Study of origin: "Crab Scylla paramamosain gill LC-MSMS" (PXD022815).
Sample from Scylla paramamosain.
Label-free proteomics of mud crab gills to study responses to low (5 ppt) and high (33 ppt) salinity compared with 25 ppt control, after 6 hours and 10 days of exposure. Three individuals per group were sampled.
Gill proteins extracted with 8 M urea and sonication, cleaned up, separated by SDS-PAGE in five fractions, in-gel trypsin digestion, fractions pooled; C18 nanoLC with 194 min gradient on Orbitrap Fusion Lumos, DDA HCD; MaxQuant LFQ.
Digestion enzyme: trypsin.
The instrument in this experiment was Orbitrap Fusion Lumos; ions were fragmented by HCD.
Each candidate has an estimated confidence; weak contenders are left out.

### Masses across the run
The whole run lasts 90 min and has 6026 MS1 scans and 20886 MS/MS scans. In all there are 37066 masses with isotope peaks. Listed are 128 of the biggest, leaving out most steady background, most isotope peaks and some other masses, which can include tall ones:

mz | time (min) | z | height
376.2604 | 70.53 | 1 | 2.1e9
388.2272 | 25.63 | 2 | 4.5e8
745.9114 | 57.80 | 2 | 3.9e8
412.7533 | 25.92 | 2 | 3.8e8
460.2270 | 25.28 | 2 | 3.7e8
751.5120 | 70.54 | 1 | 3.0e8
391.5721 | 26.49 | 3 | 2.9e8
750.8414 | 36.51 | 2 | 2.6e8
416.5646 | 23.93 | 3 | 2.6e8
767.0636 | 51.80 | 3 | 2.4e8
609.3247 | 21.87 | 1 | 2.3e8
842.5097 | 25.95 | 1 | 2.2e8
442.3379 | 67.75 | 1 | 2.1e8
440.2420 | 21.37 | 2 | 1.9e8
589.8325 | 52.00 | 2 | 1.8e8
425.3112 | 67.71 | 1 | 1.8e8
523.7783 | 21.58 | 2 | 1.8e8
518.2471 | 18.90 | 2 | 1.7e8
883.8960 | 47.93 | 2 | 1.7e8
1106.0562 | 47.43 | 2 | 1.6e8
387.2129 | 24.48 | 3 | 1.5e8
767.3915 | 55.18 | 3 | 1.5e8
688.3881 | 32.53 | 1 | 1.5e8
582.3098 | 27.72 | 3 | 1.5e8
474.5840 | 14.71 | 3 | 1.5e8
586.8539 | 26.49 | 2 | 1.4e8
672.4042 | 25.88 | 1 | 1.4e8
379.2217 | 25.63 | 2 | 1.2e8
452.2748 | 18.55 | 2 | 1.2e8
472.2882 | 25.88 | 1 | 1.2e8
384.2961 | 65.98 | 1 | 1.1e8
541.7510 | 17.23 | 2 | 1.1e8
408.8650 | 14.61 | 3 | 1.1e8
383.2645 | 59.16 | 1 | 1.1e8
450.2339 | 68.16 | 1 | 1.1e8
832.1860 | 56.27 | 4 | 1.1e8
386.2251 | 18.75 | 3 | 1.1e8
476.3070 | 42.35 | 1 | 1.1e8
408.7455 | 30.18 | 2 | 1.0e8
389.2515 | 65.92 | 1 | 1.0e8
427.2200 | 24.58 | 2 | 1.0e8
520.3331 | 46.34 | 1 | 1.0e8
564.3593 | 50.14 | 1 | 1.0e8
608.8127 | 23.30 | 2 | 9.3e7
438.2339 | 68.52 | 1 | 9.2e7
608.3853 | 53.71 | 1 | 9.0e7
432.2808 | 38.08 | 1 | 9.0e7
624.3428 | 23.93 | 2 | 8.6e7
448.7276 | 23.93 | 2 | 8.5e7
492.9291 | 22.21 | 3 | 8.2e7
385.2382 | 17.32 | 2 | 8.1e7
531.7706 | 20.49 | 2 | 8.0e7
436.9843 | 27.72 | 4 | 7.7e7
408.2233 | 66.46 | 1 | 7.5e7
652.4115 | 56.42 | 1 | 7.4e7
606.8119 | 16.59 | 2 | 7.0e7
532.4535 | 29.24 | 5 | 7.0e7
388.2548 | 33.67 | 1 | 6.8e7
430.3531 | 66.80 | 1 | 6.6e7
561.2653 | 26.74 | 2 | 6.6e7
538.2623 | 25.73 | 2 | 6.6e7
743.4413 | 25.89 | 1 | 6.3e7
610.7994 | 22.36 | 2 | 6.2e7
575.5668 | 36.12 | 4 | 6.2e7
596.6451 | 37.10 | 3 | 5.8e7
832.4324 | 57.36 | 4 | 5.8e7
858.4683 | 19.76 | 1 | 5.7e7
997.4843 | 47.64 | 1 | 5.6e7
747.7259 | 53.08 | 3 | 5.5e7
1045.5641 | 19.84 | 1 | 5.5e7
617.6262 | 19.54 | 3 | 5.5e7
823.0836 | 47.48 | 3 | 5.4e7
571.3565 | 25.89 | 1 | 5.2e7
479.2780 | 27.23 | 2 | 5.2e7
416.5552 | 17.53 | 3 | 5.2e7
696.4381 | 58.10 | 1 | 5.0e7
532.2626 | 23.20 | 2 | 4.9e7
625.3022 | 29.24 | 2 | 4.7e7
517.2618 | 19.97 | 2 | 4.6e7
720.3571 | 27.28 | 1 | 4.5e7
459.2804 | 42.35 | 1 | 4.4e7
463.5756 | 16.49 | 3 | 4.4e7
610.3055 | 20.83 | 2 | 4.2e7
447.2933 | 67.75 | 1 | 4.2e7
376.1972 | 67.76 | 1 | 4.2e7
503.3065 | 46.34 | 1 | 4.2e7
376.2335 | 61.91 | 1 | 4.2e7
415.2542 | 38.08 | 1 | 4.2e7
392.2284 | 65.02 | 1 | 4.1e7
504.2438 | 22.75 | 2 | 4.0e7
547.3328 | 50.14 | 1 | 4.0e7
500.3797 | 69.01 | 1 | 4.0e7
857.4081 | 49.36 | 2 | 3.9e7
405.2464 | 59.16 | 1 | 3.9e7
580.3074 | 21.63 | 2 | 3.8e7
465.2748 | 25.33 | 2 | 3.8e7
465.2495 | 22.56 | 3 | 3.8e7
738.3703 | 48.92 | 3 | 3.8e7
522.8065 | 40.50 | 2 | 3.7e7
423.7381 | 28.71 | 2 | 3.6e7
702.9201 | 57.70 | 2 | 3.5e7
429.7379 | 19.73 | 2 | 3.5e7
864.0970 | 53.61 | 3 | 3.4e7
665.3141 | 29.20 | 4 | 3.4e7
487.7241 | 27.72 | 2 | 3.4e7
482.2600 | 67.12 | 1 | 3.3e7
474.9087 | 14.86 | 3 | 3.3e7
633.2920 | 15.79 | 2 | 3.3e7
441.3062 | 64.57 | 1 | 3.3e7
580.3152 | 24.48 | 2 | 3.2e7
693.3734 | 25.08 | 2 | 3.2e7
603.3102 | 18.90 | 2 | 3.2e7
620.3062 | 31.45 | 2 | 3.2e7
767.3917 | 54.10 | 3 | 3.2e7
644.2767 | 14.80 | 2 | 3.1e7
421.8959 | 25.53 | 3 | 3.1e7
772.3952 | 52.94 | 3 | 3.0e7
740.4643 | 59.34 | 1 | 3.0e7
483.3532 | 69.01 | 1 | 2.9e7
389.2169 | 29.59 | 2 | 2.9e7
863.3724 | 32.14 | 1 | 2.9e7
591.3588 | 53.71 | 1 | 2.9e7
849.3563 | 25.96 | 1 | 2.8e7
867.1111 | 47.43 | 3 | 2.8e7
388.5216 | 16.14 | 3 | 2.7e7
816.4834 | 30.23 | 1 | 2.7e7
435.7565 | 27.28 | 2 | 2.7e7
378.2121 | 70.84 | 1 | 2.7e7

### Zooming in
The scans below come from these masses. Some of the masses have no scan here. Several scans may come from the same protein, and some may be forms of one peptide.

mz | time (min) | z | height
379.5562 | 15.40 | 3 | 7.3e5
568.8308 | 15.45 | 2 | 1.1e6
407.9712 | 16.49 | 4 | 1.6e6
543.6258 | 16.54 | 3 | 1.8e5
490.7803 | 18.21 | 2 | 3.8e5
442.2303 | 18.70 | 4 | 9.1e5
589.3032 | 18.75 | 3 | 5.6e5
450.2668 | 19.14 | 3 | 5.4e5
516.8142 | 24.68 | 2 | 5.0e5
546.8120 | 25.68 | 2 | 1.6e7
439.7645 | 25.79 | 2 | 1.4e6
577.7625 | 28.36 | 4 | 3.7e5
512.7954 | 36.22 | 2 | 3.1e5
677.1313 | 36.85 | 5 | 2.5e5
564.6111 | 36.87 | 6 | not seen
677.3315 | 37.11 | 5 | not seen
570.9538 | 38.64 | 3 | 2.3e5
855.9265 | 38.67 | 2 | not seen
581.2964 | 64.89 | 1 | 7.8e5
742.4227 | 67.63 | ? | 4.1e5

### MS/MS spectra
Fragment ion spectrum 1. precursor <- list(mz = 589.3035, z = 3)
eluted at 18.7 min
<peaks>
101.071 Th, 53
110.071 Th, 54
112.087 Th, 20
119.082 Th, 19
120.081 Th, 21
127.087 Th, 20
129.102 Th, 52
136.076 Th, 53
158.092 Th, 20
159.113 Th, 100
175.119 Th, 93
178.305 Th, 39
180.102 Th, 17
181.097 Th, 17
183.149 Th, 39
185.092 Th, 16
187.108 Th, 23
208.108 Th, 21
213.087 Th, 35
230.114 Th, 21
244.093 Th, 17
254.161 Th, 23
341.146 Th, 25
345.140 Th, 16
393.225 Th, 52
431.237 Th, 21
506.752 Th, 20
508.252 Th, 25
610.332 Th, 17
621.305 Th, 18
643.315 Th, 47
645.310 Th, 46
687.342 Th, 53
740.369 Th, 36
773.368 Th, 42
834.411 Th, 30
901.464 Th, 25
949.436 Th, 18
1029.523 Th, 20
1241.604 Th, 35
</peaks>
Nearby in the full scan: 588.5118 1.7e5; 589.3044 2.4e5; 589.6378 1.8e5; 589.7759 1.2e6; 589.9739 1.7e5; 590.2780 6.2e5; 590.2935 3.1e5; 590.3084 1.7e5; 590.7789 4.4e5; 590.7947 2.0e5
What it could be:
1. SVQPIPDQKQHDAFR (very strong)
Explained peaks: 101.071: imm Q, 110.071: imm H, 112.087: imm R-NH3, 120.081: imm F, 158.092: y(1)-NH3, 159.113: a(2), 175.119: y(1), 185.092: PD-CO internal, 187.108: b(2), 213.087: PD internal, 244.093: DQ internal, 341.146: PDQ internal, 393.225: y(3), 506.752: y(8)-NH3 2+, 508.252: y(4), 621.305: y(10) 2+, 645.310: y(5), 687.342: b(12) 2+, 773.368: y(6), 901.464: y(7), 1029.523: y(8), 1241.604: y(10)

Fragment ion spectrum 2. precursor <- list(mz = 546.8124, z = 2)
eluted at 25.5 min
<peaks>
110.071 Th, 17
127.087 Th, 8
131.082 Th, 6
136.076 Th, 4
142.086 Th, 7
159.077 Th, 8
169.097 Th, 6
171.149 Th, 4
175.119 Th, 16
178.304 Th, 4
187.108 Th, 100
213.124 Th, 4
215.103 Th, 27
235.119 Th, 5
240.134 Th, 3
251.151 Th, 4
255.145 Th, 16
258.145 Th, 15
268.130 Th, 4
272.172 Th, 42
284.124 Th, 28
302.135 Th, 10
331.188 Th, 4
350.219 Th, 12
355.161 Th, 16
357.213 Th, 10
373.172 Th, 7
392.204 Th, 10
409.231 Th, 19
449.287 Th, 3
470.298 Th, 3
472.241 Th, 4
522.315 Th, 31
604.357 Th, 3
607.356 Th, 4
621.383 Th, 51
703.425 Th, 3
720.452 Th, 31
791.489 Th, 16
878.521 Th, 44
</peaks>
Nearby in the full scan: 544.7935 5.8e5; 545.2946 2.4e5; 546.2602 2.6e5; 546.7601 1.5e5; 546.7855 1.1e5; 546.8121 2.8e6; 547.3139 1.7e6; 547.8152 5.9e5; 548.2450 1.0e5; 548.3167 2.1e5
What it could be:
1. DVSAVVIHPR (very strong)
Explained peaks: 110.071: imm H, 131.082: SA-CO internal, 159.077: SA internal, 175.119: y(1), 187.108: a(2), 215.103: b(2), 235.119: HP internal, 240.134: VSA-H2O internal, 251.151: IH internal, 255.145: y(2)-NH3, 258.145: VSA internal, 272.172: y(2), 284.124: b(3)-H2O, 302.135: b(3), 350.219: VIH internal, 355.161: b(4)-H2O, 357.213: VSAV internal, 373.172: b(4), 392.204: y(3)-NH3, 409.231: y(3), 449.287: VVIH internal, 472.241: b(5), 522.315: y(4), 604.357: y(5)-NH3, 621.383: y(5), 703.425: y(6)-NH3, 720.452: y(6), 791.489: y(7), 878.521: y(8)

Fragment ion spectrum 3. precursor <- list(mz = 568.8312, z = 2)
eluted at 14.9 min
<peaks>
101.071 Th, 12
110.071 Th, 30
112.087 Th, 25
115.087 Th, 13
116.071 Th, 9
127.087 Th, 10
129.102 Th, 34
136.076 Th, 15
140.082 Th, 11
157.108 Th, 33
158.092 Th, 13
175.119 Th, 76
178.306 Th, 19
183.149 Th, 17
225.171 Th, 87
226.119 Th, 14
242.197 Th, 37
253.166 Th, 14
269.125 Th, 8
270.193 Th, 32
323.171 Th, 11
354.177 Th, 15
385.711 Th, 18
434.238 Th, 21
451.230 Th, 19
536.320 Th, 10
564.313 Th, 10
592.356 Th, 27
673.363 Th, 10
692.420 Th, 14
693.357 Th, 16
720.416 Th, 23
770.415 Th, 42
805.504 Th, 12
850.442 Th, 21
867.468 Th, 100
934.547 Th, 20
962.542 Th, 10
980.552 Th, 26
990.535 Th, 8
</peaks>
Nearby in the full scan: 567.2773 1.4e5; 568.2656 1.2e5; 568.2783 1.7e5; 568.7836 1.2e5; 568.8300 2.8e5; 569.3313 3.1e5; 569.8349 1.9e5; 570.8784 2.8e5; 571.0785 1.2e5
What it could be:
1. RLPPQQIER (very strong)
Explained peaks: 101.071: imm Q, 112.087: imm R-NH3, 157.108: y(1)-H2O, 158.092: y(1)-NH3, 175.119: y(1), 226.119: PQ internal, 242.197: a(2), 253.166: b(2)-NH3, 270.193: b(2), 323.171: PPQ internal, 354.177: PQQ internal, 385.711: y(6) 2+, 434.238: y(7) 2+, 451.230: PPQQ internal, 564.313: PPQQI internal, 592.356: b(5), 673.363: y(5), 692.420: a(6), 693.357: PPQQIE internal, 720.416: b(6), 770.415: y(6), 850.442: y(7)-NH3, 867.468: y(7), 934.547: a(8), 962.542: b(8), 980.552: y(8)

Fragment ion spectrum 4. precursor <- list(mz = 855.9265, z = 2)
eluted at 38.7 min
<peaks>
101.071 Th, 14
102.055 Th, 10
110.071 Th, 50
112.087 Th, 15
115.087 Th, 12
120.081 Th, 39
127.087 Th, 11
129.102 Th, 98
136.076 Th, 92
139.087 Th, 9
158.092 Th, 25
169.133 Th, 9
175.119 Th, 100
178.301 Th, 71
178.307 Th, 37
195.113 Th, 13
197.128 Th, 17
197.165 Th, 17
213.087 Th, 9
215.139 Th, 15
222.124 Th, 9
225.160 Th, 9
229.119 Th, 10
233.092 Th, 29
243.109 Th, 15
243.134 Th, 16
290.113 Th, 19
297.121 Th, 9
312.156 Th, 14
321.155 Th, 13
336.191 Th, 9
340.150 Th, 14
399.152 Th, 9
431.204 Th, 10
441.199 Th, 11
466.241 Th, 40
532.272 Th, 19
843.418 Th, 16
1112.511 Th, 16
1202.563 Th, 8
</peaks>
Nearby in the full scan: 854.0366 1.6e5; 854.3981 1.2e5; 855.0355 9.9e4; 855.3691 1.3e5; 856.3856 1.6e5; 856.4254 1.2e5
What it could be:
1. KLELDANQAFDQYR (weak)
Explained peaks: 101.071: imm Q, 102.055: imm E, 112.087: imm R-NH3, 120.081: imm F, 136.076: imm Y, 158.092: y(1)-NH3, 175.119: y(1), 225.160: b(2)-NH3, 321.155: y(2)-NH3, 466.241: y(3), 1112.511: y(9)

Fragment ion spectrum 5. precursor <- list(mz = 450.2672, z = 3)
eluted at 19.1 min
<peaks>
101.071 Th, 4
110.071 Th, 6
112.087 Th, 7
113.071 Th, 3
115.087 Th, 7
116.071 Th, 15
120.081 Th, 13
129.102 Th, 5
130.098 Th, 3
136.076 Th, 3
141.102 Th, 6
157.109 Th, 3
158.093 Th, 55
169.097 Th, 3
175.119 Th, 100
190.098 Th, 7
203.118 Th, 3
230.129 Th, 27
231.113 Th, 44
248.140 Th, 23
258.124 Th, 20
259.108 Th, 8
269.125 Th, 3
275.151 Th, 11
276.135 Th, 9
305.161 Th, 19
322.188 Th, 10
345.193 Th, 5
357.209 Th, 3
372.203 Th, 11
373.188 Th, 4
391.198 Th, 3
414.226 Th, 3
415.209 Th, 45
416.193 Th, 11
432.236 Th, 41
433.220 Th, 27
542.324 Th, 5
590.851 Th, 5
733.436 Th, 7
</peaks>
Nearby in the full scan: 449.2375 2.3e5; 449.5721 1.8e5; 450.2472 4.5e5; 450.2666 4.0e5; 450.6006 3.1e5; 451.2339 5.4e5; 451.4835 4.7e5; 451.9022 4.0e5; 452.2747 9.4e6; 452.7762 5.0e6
What it could be:
1. APPPPRPAPPPVR (strong)
Explained peaks: 112.087: imm R-NH3, 141.102: a(2), 157.109: y(1)-H2O, 158.093: y(1)-NH3, 169.097: b(2), 175.119: y(1), 248.140: b(3)-H2O, 345.193: b(4)-H2O, 357.209: b(7) 2+, 542.324: y(10) 2+, 590.851: y(11) 2+, 733.436: y(7)

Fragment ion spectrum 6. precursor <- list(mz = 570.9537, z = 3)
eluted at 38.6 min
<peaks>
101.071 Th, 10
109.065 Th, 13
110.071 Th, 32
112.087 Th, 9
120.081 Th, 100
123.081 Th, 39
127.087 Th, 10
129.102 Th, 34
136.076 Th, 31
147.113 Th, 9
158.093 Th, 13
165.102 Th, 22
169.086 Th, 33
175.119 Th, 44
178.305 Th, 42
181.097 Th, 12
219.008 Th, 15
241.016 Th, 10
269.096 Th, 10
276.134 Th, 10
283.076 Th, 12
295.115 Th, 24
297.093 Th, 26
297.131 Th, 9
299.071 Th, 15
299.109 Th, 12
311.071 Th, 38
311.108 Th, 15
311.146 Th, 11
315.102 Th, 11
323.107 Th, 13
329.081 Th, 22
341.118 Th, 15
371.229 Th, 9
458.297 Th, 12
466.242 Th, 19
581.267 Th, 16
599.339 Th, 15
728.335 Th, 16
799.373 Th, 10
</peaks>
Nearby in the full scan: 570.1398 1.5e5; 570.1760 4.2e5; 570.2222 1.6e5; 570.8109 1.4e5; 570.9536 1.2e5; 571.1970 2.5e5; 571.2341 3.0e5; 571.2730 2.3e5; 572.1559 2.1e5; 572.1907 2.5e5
What it could be:
1. KLELDANQAFDQYR (very strong)
Explained peaks: 101.071: imm Q, 112.087: imm R-NH3, 120.081: imm F, 136.076: imm Y, 158.093: y(1)-NH3, 175.119: y(1), 371.229: b(3), 466.242: y(3), 581.267: y(4), 599.339: b(5), 728.335: y(5), 799.373: y(6)

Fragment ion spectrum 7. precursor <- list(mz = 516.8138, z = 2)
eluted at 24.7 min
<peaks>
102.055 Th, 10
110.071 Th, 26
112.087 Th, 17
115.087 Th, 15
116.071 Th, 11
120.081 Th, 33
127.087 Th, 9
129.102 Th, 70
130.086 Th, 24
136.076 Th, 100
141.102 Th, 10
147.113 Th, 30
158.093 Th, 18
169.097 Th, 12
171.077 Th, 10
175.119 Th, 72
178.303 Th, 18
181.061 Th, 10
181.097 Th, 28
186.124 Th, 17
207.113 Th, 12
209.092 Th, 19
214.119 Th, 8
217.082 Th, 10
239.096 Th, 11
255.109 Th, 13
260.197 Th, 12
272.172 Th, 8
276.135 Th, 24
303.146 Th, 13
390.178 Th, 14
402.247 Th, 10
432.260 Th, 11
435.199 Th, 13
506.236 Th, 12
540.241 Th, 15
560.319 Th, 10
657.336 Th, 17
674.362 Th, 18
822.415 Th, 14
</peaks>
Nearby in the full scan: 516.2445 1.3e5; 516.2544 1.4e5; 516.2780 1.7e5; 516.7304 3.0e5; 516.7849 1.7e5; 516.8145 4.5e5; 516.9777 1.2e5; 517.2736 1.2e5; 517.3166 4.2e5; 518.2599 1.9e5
What it could be:
1. KGVFQNVLK (very strong)
Explained peaks: 120.081: imm F, 129.102: y(1)-H2O, 130.086: y(1)-NH3, 147.113: y(1), 169.097: b(2)-NH3, 186.124: b(2), 260.197: y(2), 390.178: FQN internal, 432.260: b(4), 560.319: b(5), 657.336: b(6)-NH3, 674.362: b(6)

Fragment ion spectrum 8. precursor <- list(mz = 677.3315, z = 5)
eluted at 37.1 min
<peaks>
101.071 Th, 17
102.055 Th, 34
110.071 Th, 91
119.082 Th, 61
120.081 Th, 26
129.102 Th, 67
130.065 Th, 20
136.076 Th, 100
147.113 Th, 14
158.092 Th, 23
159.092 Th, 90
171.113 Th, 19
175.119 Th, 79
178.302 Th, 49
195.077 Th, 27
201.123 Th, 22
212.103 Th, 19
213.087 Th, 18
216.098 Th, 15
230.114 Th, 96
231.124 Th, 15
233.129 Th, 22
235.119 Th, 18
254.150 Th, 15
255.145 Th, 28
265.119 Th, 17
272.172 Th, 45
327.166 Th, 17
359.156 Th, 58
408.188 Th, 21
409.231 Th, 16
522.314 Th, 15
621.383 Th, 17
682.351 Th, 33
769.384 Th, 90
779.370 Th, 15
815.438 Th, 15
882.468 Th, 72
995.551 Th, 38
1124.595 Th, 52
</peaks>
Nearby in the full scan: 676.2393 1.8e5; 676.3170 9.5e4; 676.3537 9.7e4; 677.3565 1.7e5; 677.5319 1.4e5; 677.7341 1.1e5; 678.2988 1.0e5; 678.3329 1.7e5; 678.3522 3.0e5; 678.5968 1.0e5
What it could be:
1. LGEWDTQNEYEPYKHQDRDVSAVVIHPR isolated at M+1 (weak)
Explained peaks: 101.071: imm Q, 102.055: imm E, 110.071: imm H, 136.076: imm Y, 158.092: y(1)-NH3, 159.092: imm W, 171.113: b(2), 175.119: y(1), 255.145: y(2)-NH3, 272.172: y(2), 409.231: y(3), 522.314: y(4), 621.383: y(5)

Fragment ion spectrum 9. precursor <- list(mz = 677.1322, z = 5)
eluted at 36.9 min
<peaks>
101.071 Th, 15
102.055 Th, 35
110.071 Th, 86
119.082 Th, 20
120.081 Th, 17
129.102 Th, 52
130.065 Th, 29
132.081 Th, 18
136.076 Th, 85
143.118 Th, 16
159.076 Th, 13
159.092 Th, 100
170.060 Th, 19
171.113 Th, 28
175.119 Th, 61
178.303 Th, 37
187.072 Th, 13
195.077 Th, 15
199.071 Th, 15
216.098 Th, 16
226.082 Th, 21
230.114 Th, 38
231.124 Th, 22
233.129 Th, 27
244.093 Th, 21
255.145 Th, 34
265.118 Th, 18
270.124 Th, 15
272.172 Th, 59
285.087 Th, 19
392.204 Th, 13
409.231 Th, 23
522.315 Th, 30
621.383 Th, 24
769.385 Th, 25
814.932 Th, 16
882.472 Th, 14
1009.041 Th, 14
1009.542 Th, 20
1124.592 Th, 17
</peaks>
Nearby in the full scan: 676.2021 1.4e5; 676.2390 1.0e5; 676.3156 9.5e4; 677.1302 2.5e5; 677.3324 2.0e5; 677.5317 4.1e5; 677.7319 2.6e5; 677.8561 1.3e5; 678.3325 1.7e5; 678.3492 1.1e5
Against scan 2, the neutral mass is about 2289.01 Da heavier. Recurring here: scan 2's y(1), y(2), y(3), y(4) and y(5).
What it could be:
1. LGEWDTQNEYEPYKHQDRDVSAVVIHPR (strong)
Explained peaks: 101.071: imm Q, 102.055: imm E, 110.071: imm H, 136.076: imm Y, 143.118: a(2), 159.076: SA internal, 159.092: imm W, 171.113: b(2), 175.119: y(1), 187.072: GE internal, 216.098: NE-CO internal, 226.082: NE-H2O internal, 230.114: TQ internal, 244.093: NE internal, 255.145: y(2)-NH3, 272.172: y(2), 392.204: y(3)-NH3, 409.231: y(3), 522.315: y(4), 621.383: y(5), 814.932: y(14) 2+, 1009.041: y(17) 2+, 1009.542: y(17) 2+ isotope

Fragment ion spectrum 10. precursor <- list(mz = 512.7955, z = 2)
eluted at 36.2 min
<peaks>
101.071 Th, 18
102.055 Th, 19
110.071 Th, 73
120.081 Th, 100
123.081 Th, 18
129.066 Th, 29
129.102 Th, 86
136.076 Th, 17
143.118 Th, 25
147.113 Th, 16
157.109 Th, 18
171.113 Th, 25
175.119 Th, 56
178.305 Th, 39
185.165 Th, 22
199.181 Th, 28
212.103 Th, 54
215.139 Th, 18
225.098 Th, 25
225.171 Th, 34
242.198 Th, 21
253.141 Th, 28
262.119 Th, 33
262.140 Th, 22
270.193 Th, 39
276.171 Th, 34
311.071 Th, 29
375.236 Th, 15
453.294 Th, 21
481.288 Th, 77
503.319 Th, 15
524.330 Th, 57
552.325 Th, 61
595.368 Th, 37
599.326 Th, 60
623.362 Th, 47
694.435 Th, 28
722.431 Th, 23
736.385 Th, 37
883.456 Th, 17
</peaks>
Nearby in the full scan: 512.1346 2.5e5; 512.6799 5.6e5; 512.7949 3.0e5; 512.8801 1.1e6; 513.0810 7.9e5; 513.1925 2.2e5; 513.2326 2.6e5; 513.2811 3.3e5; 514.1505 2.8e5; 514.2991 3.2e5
What it could be:
1. LGGFFKLDK (strong)
Explained peaks: 120.081: imm F, 129.102: y(1)-H2O, 143.118: a(2), 147.113: y(1), 171.113: b(2), 262.140: y(2), 503.319: y(4)

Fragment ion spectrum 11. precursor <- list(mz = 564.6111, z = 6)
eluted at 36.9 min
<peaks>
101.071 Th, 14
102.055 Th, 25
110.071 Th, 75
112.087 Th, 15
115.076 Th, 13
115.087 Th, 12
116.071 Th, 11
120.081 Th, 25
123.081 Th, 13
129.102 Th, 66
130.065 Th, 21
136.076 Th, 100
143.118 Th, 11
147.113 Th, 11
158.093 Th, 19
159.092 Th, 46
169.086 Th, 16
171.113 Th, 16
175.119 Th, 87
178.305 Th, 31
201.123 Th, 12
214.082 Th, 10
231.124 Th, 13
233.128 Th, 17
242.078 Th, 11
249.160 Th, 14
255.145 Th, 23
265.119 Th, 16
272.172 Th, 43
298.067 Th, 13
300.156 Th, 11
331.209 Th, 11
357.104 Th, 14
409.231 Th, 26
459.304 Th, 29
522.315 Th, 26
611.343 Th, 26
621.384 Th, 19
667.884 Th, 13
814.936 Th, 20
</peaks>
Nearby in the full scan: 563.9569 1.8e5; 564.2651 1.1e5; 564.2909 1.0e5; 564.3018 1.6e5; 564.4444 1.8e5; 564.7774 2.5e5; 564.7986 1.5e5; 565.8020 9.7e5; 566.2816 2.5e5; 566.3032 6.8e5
What it could be:
1. LGEWDTQNEYEPYKHQDRDVSAVVIHPR isolated at M+1 (strong)
Explained peaks: 101.071: imm Q, 102.055: imm E, 110.071: imm H, 112.087: imm R-NH3, 136.076: imm Y, 143.118: a(2), 158.093: y(1)-NH3, 159.092: imm W, 171.113: b(2), 175.119: y(1), 255.145: y(2)-NH3, 272.172: y(2), 300.156: b(3), 409.231: y(3), 522.315: y(4), 621.384: y(5), 814.936: y(14) 2+

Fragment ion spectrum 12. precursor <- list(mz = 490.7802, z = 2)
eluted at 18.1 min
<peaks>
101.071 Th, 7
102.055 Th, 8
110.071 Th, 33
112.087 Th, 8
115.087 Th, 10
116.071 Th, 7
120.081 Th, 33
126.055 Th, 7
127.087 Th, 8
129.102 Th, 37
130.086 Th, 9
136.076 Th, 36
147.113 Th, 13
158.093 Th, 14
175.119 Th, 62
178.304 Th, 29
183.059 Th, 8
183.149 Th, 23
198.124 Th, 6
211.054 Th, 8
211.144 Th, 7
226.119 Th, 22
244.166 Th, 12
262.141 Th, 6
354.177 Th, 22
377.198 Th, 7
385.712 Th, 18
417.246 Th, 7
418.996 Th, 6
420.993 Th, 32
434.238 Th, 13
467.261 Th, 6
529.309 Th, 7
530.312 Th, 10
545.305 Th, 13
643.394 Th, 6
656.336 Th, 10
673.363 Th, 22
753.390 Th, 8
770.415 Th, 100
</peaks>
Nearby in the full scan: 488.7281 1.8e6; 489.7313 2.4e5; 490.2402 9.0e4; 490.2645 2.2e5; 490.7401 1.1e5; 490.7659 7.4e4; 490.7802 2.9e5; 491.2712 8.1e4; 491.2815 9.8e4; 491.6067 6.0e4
Compared with scan 3, this peptide measures about 156.10 Da lighter. Shared peaks include that scan's y(1), y(5), y(6), y(6) 2+ and y(7) 2+.
What it could be:
1. LPPQQIER (very strong)
Explained peaks: 101.071: imm Q, 102.055: imm E, 112.087: imm R-NH3, 158.093: y(1)-NH3, 175.119: y(1), 183.149: a(2), 198.124: PQ-CO internal, 211.144: b(2), 226.119: PQ internal, 354.177: PQQ internal, 377.198: y(6)-NH3 2+, 385.712: y(6) 2+, 417.246: y(3), 434.238: y(7) 2+, 467.261: PQQI internal, 545.305: y(4), 656.336: y(5)-NH3, 673.363: y(5), 753.390: y(6)-NH3, 770.415: y(6)

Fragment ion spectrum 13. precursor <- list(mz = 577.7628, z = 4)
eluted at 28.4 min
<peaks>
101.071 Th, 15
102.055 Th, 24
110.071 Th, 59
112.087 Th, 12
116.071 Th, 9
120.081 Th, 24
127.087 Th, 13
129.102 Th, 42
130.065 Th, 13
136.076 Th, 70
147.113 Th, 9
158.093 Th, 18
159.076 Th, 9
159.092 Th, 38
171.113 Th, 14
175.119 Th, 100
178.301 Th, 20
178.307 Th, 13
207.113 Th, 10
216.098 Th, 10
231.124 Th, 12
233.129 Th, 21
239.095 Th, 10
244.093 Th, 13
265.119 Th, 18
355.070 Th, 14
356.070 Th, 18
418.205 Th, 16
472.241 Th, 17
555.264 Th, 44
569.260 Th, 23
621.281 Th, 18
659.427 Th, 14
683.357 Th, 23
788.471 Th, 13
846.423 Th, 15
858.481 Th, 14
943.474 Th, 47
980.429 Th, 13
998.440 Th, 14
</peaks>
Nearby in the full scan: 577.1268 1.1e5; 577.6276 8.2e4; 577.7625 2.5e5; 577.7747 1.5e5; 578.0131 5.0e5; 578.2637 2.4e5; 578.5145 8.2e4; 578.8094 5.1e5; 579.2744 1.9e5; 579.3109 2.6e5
Relative to scan 9, the neutral mass is about 1073.60 Da lighter. The peaks in common include that scan's b(2) and y(1). Moved by the same mass, divided by the ion's charge: scan 9's y(17) 2+ to 472.241 (y(7) 2+ here).
What it could be:
1. LGEWDTQNEYEPYKHQDR (strong)
Explained peaks: 101.071: imm Q, 102.055: imm E, 110.071: imm H, 112.087: imm R-NH3, 136.076: imm Y, 158.093: y(1)-NH3, 159.092: imm W, 171.113: b(2), 175.119: y(1), 216.098: NE-CO internal, 244.093: NE internal, 418.205: y(3), 472.241: y(7) 2+, 555.264: y(4), 683.357: y(5), 846.423: y(6), 943.474: y(7)

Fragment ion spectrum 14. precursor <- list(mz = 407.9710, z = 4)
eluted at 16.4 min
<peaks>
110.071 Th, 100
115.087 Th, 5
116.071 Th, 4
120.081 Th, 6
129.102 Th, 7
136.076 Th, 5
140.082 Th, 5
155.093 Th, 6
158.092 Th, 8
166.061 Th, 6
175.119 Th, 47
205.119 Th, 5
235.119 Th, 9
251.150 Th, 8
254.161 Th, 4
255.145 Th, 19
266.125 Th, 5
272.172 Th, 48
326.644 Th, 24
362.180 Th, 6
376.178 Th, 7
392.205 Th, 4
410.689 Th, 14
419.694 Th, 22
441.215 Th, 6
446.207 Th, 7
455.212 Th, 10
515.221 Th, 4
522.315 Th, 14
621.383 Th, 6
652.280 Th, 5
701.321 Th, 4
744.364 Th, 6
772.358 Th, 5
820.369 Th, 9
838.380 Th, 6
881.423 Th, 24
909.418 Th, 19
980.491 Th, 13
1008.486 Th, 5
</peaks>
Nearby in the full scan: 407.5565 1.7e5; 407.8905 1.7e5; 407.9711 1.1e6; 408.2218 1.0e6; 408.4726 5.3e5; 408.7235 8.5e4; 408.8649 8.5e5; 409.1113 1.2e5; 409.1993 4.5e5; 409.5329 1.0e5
Compared with scan 2, the neutral mass is about 536.24 Da heavier. Recurring here: scan 2's y(1), y(2), y(4) and y(5). Shifted by that mass: scan 2's b(3) to 838.380 (b(7) here), b(4) to 909.418 (b(8) here), b(5) to 1008.486 (b(9) here).
What it could be:
1. HQDRDVSAVVIHPR (very strong)
Explained peaks: 110.071: imm H, 158.092: y(1)-NH3, 175.119: y(1), 205.119: y(3) 2+, 235.119: HP internal, 251.150: IH internal, 254.161: y(2)-H2O, 255.145: y(2)-NH3, 266.125: b(2), 272.172: y(2), 326.644: b(5) 2+, 376.178: b(6) 2+, 392.205: y(3)-NH3, 410.689: b(7)-H2O 2+, 419.694: b(7) 2+, 446.207: b(8)-H2O 2+, 455.212: b(8) 2+, 515.221: QDRD internal, 522.315: y(4), 621.383: y(5), 652.280: b(5), 820.369: b(7)-H2O, 838.380: b(7), 881.423: a(8), 909.418: b(8), 980.491: a(9), 1008.486: b(9)

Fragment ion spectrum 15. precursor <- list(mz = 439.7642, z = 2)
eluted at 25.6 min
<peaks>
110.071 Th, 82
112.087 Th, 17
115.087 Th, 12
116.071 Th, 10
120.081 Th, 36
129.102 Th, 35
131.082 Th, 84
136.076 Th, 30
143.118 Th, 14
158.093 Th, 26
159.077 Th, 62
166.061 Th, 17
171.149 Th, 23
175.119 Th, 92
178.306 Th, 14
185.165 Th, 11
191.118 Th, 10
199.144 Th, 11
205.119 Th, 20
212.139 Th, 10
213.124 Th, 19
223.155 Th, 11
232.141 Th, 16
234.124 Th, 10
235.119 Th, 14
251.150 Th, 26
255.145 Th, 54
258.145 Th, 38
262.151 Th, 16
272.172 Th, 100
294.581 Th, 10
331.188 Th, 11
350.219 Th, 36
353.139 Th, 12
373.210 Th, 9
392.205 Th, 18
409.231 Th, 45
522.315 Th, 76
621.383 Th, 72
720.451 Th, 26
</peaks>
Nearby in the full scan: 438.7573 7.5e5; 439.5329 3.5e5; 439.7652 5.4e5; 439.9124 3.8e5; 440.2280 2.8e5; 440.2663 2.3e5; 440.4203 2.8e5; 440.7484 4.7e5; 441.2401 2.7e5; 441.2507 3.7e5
Compared with scan 2, the neutral mass is about 214.10 Da lighter. The peaks in common include that scan's y(1), y(2), y(3), y(4), y(5) and y(6). Shifted by that mass: scan 2's b(4) to 159.077 (b(2) here), b(5) to 258.145 (b(3) here).
What it could be:
1. SAVVIHPR (very strong)
Explained peaks: 110.071: imm H, 112.087: imm R-NH3, 131.082: a(2), 158.093: y(1)-NH3, 159.077: b(2), 171.149: VV-CO internal, 175.119: y(1), 199.144: VV internal, 223.155: IH-CO internal, 235.119: HP internal, 251.150: IH internal, 255.145: y(2)-NH3, 258.145: b(3), 272.172: y(2), 350.219: VIH internal, 392.205: y(3)-NH3, 409.231: y(3), 522.315: y(4), 621.383: y(5), 720.451: y(6)

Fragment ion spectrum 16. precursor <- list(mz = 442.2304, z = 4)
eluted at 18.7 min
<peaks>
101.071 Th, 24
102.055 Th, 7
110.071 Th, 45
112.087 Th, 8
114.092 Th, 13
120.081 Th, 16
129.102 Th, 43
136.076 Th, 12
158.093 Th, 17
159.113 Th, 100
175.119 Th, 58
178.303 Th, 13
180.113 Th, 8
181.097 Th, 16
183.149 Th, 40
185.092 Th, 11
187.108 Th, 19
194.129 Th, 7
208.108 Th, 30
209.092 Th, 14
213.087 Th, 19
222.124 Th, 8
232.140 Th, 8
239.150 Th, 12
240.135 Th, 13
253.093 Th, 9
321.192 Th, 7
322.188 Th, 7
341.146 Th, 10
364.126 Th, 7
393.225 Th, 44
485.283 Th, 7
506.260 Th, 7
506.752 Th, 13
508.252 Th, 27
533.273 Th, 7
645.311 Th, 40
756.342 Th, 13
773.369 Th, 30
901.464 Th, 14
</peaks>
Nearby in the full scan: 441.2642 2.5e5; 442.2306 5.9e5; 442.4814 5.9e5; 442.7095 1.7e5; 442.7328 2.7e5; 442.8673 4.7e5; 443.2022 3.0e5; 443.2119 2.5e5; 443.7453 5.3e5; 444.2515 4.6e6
Same neutral mass as scan 1, at another charge and at about the same time. The peaks in common include scan 1's b(2), y(1), y(3), y(4), y(5), y(6) and y(7).
What it could be:
1. SVQPIPDQKQHDAFR (very strong)
Explained peaks: 101.071: imm Q, 110.071: imm H, 112.087: imm R-NH3, 120.081: imm F, 158.093: y(1)-NH3, 159.113: a(2), 175.119: y(1), 185.092: PD-CO internal, 187.108: b(2), 213.087: PD internal, 253.093: HD internal, 322.188: y(2), 341.146: PDQ internal, 393.225: y(3), 506.260: y(8)-H2O 2+, 506.752: y(8)-NH3 2+, 508.252: y(4), 645.311: y(5), 756.342: y(6)-NH3, 773.369: y(6), 901.464: y(7)

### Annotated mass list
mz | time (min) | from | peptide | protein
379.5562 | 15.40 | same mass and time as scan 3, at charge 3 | RLPPQQIER | F-actin-capping protein subunit beta (A0AAW0THQ6)
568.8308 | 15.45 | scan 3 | RLPPQQIER | F-actin-capping protein subunit beta (A0AAW0THQ6)
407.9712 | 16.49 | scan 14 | HQDRDVSAVVIHPR | Serine proteinase-like protein (D6N3A2)
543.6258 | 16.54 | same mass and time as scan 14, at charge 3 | HQDRDVSAVVIHPR | Serine proteinase-like protein (D6N3A2)
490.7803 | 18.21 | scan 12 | LPPQQIER | F-actin-capping protein subunit beta (A0AAW0THQ6)
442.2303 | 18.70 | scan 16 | SVQPIPDQKQHDAFR | F-actin-capping protein subunit beta (A0AAW0THQ6)
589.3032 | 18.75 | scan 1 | SVQPIPDQKQHDAFR | F-actin-capping protein subunit beta (A0AAW0THQ6)
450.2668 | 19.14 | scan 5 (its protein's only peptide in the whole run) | APPPPRPAPPPVR | Uncharacterized protein (A0AAW0TDN6) (rests on one peptide)
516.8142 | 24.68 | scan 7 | KGVFQNVLK | Serine proteinase-like protein (D6N3A2)
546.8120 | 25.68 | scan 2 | DVSAVVIHPR | Serine proteinase-like protein (D6N3A2)
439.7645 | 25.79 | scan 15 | SAVVIHPR | Serine proteinase-like protein (D6N3A2)
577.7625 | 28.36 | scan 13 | LGEWDTQNEYEPYKHQDR | Serine proteinase-like protein (D6N3A2)
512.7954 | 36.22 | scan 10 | LGGFFKLDK | Serine proteinase-like protein (D6N3A2)
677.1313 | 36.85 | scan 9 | LGEWDTQNEYEPYKHQDRDVSAVVIHPR | Serine proteinase-like protein (D6N3A2)
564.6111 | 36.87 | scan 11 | LGEWDTQNEYEPYKHQDRDVSAVVIHPR isolated at M+1 | Serine proteinase-like protein (D6N3A2)
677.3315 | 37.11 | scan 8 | LGEWDTQNEYEPYKHQDRDVSAVVIHPR isolated at M+1 (uncertain) | Serine proteinase-like protein (D6N3A2), if the peptide is right
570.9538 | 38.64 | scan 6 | KLELDANQAFDQYR | F-actin-capping protein subunit beta (A0AAW0THQ6)
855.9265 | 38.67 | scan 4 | KLELDANQAFDQYR (uncertain) | F-actin-capping protein subunit beta (A0AAW0THQ6), if the peptide is right
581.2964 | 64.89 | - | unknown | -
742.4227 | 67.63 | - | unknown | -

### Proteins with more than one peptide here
- Scans 1, 3, 6, 12 and 16: 4 peptides of F-actin-capping protein subunit beta (O3P69_018090, A0AAW0THQ6). These scans cover residues 15-23, 95-108 and 245-259 of its 279 residues. Scan 4 may belong here too.
- Scans 2, 7, 9, 10, 11, 13, 14 and 15: 7 peptides of Serine proteinase-like protein (O3P69_010878, D6N3A2). These scans cover residues 167-194, 250-258 and 279-287 of its 369 residues. Scan 8 may belong here too.